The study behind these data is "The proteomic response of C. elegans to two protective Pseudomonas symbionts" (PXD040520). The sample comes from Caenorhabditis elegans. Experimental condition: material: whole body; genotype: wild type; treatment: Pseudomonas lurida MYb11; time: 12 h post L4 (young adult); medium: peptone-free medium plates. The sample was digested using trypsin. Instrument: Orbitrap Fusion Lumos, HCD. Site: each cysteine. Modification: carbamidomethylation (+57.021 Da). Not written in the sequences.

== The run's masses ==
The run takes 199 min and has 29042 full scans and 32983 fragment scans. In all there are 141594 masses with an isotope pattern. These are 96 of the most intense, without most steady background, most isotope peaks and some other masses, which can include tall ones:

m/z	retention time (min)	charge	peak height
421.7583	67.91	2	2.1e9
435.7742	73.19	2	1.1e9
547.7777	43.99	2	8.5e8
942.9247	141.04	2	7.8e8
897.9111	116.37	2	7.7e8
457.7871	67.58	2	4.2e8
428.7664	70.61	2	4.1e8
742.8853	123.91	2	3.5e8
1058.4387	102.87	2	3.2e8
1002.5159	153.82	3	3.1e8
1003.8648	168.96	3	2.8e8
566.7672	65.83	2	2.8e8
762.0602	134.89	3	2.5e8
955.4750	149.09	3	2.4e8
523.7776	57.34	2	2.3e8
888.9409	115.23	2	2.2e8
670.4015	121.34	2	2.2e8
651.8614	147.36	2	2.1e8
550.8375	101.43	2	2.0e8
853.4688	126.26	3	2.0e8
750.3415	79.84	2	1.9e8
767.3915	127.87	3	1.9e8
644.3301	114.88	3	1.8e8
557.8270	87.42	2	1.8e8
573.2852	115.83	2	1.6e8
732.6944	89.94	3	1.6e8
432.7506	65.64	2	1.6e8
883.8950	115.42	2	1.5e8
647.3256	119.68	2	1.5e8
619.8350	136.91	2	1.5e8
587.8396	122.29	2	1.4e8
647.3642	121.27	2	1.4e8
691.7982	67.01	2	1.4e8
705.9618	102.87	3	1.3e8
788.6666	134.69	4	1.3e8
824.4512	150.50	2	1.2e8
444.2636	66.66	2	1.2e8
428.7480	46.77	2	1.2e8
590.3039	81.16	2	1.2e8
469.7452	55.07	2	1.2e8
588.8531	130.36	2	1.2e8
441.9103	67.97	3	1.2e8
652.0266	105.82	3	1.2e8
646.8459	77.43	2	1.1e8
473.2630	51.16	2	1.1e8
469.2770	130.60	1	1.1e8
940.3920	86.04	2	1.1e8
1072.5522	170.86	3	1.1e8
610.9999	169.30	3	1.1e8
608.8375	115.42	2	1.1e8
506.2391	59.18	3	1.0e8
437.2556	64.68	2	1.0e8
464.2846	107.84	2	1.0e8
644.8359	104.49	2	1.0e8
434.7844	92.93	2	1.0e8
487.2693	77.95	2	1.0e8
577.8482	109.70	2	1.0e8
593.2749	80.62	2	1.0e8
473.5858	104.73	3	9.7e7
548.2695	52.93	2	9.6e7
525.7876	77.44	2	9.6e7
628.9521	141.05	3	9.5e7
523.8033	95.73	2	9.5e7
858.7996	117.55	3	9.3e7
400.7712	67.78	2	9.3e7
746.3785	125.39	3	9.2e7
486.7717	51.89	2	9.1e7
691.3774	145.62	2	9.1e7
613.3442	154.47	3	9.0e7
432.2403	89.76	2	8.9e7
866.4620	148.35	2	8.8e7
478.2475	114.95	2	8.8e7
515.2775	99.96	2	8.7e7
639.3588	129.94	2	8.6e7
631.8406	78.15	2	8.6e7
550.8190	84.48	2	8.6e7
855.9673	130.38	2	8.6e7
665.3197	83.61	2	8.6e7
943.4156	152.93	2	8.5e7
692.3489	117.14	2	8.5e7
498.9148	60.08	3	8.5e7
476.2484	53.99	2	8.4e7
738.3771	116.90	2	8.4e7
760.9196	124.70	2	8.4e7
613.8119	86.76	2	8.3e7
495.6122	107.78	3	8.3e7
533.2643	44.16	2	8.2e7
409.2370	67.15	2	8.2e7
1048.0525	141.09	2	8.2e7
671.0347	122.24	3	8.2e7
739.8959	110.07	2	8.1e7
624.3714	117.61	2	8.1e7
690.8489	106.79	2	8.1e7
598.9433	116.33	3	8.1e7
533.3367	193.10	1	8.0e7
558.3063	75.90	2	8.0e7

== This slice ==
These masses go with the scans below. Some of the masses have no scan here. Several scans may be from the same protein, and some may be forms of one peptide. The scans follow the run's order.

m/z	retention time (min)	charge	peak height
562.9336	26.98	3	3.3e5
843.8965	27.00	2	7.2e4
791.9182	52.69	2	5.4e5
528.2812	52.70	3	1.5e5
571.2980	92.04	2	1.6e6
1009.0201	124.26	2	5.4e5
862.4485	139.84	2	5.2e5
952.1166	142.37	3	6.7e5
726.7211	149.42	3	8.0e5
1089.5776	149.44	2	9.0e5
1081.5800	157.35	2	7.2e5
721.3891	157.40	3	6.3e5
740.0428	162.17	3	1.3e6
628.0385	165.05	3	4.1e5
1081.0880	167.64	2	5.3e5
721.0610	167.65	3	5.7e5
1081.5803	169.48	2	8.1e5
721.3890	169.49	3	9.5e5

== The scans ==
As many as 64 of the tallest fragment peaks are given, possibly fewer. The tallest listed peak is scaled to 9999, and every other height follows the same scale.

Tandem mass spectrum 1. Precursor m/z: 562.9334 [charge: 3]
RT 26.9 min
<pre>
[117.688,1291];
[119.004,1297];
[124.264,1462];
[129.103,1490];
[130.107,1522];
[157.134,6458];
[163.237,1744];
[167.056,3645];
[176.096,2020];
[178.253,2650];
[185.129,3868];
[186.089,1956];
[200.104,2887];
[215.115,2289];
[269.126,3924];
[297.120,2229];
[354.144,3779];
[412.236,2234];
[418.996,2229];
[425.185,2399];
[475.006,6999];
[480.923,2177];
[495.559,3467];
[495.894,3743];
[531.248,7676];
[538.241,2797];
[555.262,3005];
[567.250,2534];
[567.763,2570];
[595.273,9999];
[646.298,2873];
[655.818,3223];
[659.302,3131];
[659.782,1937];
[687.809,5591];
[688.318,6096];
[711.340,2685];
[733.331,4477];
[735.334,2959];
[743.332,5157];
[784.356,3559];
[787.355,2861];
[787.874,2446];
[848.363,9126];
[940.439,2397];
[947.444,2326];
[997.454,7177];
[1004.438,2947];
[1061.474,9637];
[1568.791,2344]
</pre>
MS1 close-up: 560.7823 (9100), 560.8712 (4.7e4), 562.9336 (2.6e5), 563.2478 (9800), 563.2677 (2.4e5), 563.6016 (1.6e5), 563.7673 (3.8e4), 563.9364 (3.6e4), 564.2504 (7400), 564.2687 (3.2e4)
Assignments: {"412.236": "y3", "646.298": "y5", "733.331": "y6", "848.363": "y7", "947.444": "y8", "1004.438": "y9", "1061.474": "y10", "531.248": "y10++", "595.273": "y12++", "659.302": "y14++", "687.809": "y15++", "787.355": "y17++", "185.129": "b2", "129.103": "y1-H2O", "743.332": "y16-NH3++", "157.134": "a2", "186.089": "QG internal", "200.104": "AQ internal"}
Best match: IAQGGAGAGGVDSSM(ox)HQK, very high, 99%
Source protein: ERGIC-53-like protein (ile-1, G5EDE8)

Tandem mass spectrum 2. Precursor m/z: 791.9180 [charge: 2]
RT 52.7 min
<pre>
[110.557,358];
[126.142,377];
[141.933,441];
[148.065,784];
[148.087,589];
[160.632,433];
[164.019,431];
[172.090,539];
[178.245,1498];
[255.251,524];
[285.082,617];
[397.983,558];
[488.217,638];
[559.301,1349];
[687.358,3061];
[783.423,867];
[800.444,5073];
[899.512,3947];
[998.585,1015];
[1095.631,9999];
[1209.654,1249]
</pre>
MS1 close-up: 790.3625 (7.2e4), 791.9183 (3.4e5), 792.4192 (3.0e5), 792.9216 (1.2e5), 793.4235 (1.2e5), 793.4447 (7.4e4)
Assignments: {"559.301": "y4", "687.358": "y5", "800.444": "y6", "899.512": "y7", "998.585": "y8", "1095.631": "y9", "1209.654": "y10", "488.217": "b6", "783.423": "y6-NH3"}
Best match: ATGGSNPVVIQQQQR, very high, 99%
Source protein: MARVEL domain-containing protein (CELE_F28H1.4, P83386)

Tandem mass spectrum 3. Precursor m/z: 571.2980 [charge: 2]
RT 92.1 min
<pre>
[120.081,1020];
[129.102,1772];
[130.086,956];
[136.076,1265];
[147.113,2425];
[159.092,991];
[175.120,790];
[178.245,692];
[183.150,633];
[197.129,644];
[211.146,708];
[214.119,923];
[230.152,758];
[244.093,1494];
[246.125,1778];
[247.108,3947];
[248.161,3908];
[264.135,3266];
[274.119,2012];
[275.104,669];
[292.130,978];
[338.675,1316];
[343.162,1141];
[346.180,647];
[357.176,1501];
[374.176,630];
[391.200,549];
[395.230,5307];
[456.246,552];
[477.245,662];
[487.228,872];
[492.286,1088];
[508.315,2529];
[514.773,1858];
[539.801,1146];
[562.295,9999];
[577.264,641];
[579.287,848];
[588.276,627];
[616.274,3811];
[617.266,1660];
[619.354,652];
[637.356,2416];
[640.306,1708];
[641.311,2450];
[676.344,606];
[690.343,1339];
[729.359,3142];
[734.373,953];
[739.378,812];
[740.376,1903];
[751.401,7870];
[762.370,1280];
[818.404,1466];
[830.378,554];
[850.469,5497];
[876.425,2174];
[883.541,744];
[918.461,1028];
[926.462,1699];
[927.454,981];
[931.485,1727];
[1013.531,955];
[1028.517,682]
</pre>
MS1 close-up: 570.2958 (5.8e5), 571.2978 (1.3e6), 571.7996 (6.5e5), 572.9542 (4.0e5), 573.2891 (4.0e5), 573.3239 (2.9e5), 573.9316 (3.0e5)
Assignments: {"147.113": "y1", "248.161": "y2", "395.230": "y3", "508.315": "y4", "637.356": "y5", "751.401": "y6", "850.469": "y7", "1013.531": "y8", "292.130": "b2", "391.200": "b3", "129.102": "y1-H2O", "130.086": "y1-NH3", "230.152": "y2-H2O", "734.373": "y6-NH3", "274.119": "b2-H2O", "275.104": "b2-NH3", "374.176": "b3-NH3", "487.228": "b4-H2O", "616.274": "b5-H2O", "729.359": "b6-H2O", "876.425": "b7-H2O", "264.135": "a2", "562.295": "prec-H2O++", "214.119": "VN internal", "244.093": "NE internal", "343.162": "VNE internal", "357.176": "NEI internal", "456.246": "VNEI internal", "120.081": "imm. F", "136.076": "imm. Y"}
Best match: QYVNEIFTK, very high, 99%
Source protein: ERGIC-53-like protein (ile-1, G5EDE8)

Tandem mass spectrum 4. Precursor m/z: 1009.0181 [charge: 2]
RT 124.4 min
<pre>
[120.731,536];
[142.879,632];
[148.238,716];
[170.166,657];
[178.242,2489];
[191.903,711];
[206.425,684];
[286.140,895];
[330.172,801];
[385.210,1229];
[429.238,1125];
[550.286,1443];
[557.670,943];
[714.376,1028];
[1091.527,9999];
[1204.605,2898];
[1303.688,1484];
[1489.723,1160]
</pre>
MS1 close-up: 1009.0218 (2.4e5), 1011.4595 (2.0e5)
Assignments: {"550.286": "y5", "1091.527": "y10", "1204.605": "y11", "1303.688": "y12", "1489.723": "y14", "429.238": "b4", "714.376": "b7", "286.140": "VDA internal", "385.210": "VDAV internal"}
Best match: VSELVDAVIPSDELSNTTK, high, 90%
Source protein: Protein npp-24 (npp-24, Q09372)

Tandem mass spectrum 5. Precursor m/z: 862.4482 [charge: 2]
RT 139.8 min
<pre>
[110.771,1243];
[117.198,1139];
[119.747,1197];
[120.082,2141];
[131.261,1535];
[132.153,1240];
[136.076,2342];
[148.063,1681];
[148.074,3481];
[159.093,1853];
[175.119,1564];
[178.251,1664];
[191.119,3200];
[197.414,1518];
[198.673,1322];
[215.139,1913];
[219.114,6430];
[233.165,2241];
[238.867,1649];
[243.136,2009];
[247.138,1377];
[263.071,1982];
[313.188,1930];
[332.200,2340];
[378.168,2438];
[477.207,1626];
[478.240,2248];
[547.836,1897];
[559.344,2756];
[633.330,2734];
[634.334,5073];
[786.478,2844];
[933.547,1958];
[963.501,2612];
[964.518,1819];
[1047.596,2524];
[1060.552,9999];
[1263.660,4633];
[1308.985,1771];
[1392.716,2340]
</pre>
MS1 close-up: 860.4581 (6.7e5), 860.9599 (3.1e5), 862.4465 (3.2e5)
Assignments: {"559.344": "y5", "786.478": "y7", "933.547": "y8", "1047.596": "y9", "1263.660": "y11", "1392.716": "y12", "219.114": "b2", "332.200": "b3", "191.119": "a2", "120.082": "imm. F"}
Best match: AFLESENFQVDIALK, very high, 99%
Source protein: ERGIC-53-like protein (ile-1, G5EDE8)

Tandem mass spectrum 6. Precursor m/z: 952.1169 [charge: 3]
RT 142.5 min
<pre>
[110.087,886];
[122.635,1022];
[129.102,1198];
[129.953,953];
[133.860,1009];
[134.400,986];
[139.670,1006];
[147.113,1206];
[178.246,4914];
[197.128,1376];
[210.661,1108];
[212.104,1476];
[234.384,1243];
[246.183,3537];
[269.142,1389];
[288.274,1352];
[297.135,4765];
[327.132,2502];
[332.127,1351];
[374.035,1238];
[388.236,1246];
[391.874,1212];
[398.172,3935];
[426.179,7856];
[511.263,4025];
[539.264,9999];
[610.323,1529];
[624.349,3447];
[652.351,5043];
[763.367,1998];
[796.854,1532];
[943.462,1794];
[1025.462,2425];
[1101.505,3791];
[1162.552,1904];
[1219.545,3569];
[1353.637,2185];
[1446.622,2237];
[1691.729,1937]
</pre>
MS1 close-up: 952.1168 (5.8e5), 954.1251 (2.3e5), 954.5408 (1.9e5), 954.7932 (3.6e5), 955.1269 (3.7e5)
Assignments: none
Best match: none found

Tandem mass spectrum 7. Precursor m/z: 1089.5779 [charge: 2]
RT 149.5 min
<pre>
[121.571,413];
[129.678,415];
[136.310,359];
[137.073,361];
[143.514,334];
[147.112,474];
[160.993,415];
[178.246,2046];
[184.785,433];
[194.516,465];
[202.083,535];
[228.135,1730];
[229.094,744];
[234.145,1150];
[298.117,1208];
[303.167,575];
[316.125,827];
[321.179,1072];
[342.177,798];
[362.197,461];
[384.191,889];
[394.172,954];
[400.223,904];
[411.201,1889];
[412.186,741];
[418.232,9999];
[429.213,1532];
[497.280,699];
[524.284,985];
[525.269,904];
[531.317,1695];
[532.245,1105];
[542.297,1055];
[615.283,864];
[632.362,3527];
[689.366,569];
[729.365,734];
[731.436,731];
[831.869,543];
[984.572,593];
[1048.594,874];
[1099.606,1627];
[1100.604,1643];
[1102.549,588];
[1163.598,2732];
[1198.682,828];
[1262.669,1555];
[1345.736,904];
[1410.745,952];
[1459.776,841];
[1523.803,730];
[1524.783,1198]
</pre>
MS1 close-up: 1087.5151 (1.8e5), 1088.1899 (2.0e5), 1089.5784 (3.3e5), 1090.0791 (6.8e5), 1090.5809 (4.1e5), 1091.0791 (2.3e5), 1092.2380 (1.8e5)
Assignments: {"147.112": "y1", "234.145": "y2", "321.179": "y3", "418.232": "y4", "531.317": "y5", "632.362": "y6", "731.436": "y7", "1163.598": "y11", "1262.669": "y12", "1523.803": "y14", "228.135": "b2", "342.177": "b3", "429.213": "b4", "542.297": "b5", "303.167": "y3-H2O", "400.223": "y4-H2O", "984.572": "y10-CH4SO", "1099.606": "y11-CH4SO", "1345.736": "y13-CH4SO", "411.201": "b4-H2O", "412.186": "b4-NH3", "524.284": "b5-H2O", "525.269": "b5-NH3", "202.083": "NS internal", "229.094": "NN internal", "298.117": "NNS-H2O internal", "316.125": "NNS internal", "1100.604": "y11-CH4SO 13C"}
Best match: INNSLLNFVN(deam)GM(ox)LVTLPSSK, very high, 98%
Source protein: Cytochrome b (ctb-1, P24890)

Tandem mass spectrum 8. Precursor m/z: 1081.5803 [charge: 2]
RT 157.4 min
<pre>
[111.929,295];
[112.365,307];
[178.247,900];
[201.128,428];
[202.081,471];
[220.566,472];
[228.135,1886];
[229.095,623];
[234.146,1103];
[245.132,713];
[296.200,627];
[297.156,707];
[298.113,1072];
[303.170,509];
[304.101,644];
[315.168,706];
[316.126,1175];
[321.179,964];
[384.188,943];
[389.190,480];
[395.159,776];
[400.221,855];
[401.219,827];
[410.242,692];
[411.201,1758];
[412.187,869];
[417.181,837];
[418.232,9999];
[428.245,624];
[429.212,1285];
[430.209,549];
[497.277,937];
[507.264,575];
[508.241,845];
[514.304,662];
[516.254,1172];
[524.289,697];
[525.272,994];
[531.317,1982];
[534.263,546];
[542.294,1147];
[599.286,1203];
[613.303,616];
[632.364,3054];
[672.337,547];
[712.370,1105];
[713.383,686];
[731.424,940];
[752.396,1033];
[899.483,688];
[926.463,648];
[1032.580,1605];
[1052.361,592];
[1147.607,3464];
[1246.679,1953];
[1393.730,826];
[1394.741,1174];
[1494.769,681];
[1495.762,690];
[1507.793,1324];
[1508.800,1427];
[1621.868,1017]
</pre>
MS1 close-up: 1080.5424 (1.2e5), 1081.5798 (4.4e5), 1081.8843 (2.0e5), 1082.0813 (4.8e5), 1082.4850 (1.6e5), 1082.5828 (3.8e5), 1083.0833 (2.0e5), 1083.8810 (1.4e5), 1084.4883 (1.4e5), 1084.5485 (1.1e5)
Relative to scan 7, the neutral mass is about 16.00 Da lighter. Recurring here: scan 7's b2, b4, b5, y2, y3, y4, y5 and y6. Moved by the same mass: that scan's y11 to 1147.607, y12 to 1246.679, y14 to 1507.793.
Assignments: {"234.146": "y2", "321.179": "y3", "418.232": "y4", "531.317": "y5", "632.364": "y6", "1032.580": "y10", "1147.607": "y11", "1246.679": "y12", "1507.793": "y14", "228.135": "b2", "429.212": "b4", "542.294": "b5", "303.170": "y3-H2O", "400.221": "y4-H2O", "411.201": "b4-H2O", "412.187": "b4-NH3", "524.289": "b5-H2O", "525.272": "b5-NH3", "752.396": "b7-NH3", "401.219": "a4", "514.304": "a5", "202.081": "NS internal", "229.095": "NN internal", "245.132": "ML internal", "297.156": "NSL-H2O internal", "298.113": "NNS-H2O internal", "315.168": "NSL internal", "316.126": "NNS internal", "417.181": "N(deam)GML internal", "1508.800": "y14 13C"}
Best match: INNSLLNFVN(deam)GMLVTLPSSK, high, 95%
Source protein: Cytochrome b (ctb-1, P24890)

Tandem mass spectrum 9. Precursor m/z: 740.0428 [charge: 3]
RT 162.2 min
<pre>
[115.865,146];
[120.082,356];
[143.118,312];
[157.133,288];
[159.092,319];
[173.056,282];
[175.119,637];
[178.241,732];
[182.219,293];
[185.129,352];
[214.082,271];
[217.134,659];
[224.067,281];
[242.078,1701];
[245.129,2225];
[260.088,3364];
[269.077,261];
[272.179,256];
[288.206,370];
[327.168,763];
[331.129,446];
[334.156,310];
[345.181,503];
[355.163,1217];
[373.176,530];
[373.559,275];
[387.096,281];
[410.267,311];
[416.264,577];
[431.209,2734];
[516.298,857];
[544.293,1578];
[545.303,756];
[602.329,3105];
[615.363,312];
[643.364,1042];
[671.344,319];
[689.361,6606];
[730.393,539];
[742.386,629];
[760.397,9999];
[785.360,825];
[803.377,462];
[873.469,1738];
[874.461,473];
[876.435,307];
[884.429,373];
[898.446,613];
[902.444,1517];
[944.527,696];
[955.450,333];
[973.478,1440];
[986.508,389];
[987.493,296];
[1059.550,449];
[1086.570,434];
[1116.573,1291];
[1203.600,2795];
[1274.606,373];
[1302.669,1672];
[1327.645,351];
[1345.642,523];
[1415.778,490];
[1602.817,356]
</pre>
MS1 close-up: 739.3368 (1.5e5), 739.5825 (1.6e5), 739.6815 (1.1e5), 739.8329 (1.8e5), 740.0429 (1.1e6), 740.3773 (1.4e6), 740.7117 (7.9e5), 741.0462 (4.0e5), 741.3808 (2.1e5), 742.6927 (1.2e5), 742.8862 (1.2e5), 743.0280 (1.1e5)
Assignments: {"175.119": "y1", "288.206": "y2", "416.264": "y3", "545.303": "y4", "602.329": "y5", "689.361": "y6", "345.181": "y6++", "760.397": "y7", "873.469": "y8", "944.527": "y9", "1059.550": "y10", "1116.573": "y11", "1203.600": "y12", "1302.669": "y13", "173.056": "b2", "260.088": "b3", "373.176": "b4", "803.377": "b7", "1274.606": "b12", "1345.642": "b13", "671.344": "y6-H2O", "742.386": "y7-H2O", "242.078": "b3-H2O", "355.163": "b4-H2O", "785.360": "b7-H2O", "898.446": "b8-H2O", "1327.645": "b13-H2O", "157.133": "AI-CO internal", "185.129": "AI internal", "217.134": "PF-CO internal", "245.129": "PF internal", "331.129": "SGDA internal", "334.156": "FW internal", "431.209": "PFW internal", "544.293": "IPFW internal", "643.364": "PFWIV internal", "730.393": "PFWIVS internal", "120.082": "imm. F", "159.092": "imm. W"}
Best match: DGSIPFWIVSGDAIASGEQLR, very high, 99%
Source protein: ERGIC-53-like protein (ile-1, G5EDE8)

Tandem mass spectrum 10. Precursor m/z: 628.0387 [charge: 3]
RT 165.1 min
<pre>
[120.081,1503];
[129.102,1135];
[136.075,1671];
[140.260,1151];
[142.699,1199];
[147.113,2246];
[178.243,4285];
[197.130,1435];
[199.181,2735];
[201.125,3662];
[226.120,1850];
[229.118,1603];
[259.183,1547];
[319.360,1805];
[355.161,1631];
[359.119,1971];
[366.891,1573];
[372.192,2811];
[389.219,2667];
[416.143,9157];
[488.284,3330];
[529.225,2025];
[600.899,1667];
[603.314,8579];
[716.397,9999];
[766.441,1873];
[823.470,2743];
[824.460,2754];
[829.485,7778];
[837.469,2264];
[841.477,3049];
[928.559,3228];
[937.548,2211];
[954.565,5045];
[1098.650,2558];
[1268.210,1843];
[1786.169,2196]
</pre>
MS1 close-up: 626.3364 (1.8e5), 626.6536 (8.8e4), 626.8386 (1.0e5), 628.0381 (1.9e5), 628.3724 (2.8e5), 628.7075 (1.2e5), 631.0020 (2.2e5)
Assignments: {"147.113": "y1", "389.219": "y3", "488.284": "y4", "603.314": "y5", "716.397": "y6", "829.485": "y7", "928.559": "y8", "1098.650": "y10", "841.477": "b9", "954.565": "b10", "372.192": "y3-NH3", "226.120": "b3-H2O", "766.441": "b8-H2O", "823.470": "b9-H2O", "824.460": "b9-NH3", "937.548": "b10-NH3", "129.102": "a2", "201.125": "SL internal", "229.118": "LD internal"}
Best match: VGSLVNTLGLVLLDVQNK, very high, 99%
Source protein: Exportin-T (xpo-3, W6RQY2)

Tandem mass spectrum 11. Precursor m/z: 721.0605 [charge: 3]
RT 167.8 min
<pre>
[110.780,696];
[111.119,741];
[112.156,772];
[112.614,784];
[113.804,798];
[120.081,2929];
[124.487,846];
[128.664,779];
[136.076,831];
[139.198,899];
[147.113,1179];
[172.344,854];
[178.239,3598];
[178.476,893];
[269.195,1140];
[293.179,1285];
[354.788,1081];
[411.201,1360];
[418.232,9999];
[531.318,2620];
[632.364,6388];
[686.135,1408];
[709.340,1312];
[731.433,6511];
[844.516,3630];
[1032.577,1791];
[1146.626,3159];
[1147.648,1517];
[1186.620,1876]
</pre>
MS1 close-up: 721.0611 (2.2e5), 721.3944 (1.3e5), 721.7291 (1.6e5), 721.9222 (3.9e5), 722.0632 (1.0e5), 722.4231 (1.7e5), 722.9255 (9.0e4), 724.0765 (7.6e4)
Relative to scan 8, this peptide measures about 0.99 Da lighter. Shared peaks include that scan's y4, y5, y6 and y10. Shifted by that mass: scan 8's y11 to 1146.626.
Assignments: {"147.113": "y1", "418.232": "y4", "531.318": "y5", "632.364": "y6", "731.433": "y7", "844.516": "y8", "1032.577": "y10", "1146.626": "y11", "1186.620": "b11", "411.201": "b4-H2O", "120.081": "imm. F"}
Best match: INNSLLNFVNGMLVTLPSSK, high, 90%
Source protein: Cytochrome b (ctb-1, P24890)

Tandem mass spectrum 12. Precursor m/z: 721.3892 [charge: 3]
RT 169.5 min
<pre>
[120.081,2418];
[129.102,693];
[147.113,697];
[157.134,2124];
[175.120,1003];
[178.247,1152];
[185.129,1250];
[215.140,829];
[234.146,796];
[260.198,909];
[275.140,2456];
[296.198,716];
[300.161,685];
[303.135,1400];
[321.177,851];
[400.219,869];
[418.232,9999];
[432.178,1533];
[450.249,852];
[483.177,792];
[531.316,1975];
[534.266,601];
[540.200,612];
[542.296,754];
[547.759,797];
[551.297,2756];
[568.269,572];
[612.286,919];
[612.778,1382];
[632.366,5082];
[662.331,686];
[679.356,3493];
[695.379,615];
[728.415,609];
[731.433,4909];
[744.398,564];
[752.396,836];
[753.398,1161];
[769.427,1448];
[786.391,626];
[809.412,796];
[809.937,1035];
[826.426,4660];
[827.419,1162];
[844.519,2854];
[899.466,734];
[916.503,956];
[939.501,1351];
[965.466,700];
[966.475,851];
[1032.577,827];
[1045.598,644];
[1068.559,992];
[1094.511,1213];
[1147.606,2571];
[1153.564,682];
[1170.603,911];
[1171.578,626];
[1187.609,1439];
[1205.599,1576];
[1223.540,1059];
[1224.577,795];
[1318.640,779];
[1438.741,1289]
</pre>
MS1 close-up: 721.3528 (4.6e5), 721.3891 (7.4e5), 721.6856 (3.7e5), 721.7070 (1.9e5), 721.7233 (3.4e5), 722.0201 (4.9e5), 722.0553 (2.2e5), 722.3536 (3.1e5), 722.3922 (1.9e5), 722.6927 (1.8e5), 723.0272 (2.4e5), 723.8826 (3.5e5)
The same neutral mass as scan 8, in a different charge state, but 12 min later. Shared peaks include that scan's b5, y2, y3, y4, y5, y6, y10 and y11.
Assignments: {"147.113": "y1", "234.146": "y2", "321.177": "y3", "418.232": "y4", "531.316": "y5", "632.366": "y6", "731.433": "y7", "844.519": "y8", "1032.577": "y10", "1147.606": "y11", "542.296": "b5", "769.427": "b7", "916.503": "b8", "1187.609": "b11", "1318.640": "b12", "129.102": "y1-H2O", "400.219": "y4-H2O", "752.396": "b7-NH3", "899.466": "b8-NH3", "215.140": "TL internal", "120.081": "imm. F"}
Best match: INNSLLNFVN(deam)GMLVTLPSSK, very high, 99%
Source protein: Cytochrome b (ctb-1, P24890)

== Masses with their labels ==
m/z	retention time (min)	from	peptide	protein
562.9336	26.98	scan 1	IAQGGAGAGGVDSSM(ox)HQK	ile-1
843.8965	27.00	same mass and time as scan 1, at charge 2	IAQGGAGAGGVDSSM(ox)HQK	ile-1
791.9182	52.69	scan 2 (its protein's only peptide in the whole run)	ATGGSNPVVIQQQQR	MARVEL domain-containing protein (P83386) (rests on one peptide)
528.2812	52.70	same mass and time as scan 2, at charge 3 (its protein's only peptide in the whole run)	ATGGSNPVVIQQQQR	MARVEL domain-containing protein (P83386) (rests on one peptide)
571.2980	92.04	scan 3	QYVNEIFTK	ile-1
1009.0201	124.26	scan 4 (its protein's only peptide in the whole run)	VSELVDAVIPSDELSNTTK	npp-24 (rests on one peptide)
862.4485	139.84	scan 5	AFLESENFQVDIALK	ile-1
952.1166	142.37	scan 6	not assigned	-
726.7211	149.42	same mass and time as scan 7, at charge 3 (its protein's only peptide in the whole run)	INNSLLNFVN(deam)GM(ox)LVTLPSSK	ctb-1 (rests on one peptide)
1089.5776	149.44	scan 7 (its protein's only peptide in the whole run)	INNSLLNFVN(deam)GM(ox)LVTLPSSK	ctb-1 (rests on one peptide)
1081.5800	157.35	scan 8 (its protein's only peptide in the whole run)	INNSLLNFVN(deam)GMLVTLPSSK	ctb-1 (rests on one peptide)
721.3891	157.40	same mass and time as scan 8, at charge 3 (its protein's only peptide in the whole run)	INNSLLNFVN(deam)GMLVTLPSSK	ctb-1 (rests on one peptide)
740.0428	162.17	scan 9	DGSIPFWIVSGDAIASGEQLR	ile-1
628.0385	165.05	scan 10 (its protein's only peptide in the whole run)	VGSLVNTLGLVLLDVQNK	xpo-3 (rests on one peptide)
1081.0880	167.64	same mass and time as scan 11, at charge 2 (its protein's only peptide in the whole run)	INNSLLNFVNGMLVTLPSSK	ctb-1 (rests on one peptide)
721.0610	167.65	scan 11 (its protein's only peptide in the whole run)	INNSLLNFVNGMLVTLPSSK	ctb-1 (rests on one peptide)
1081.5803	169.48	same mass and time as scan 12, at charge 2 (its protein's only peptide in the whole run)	INNSLLNFVN(deam)GMLVTLPSSK	ctb-1 (rests on one peptide)
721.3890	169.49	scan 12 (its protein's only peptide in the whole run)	INNSLLNFVN(deam)GMLVTLPSSK	ctb-1 (rests on one peptide)

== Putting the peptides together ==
- Scans 1, 3, 5 and 9: 4 peptides of ERGIC-53-like protein (ile-1, G5EDE8). These scans cover residues 43-63, 80-94, 394-402 and 410-427 of its 492 residues.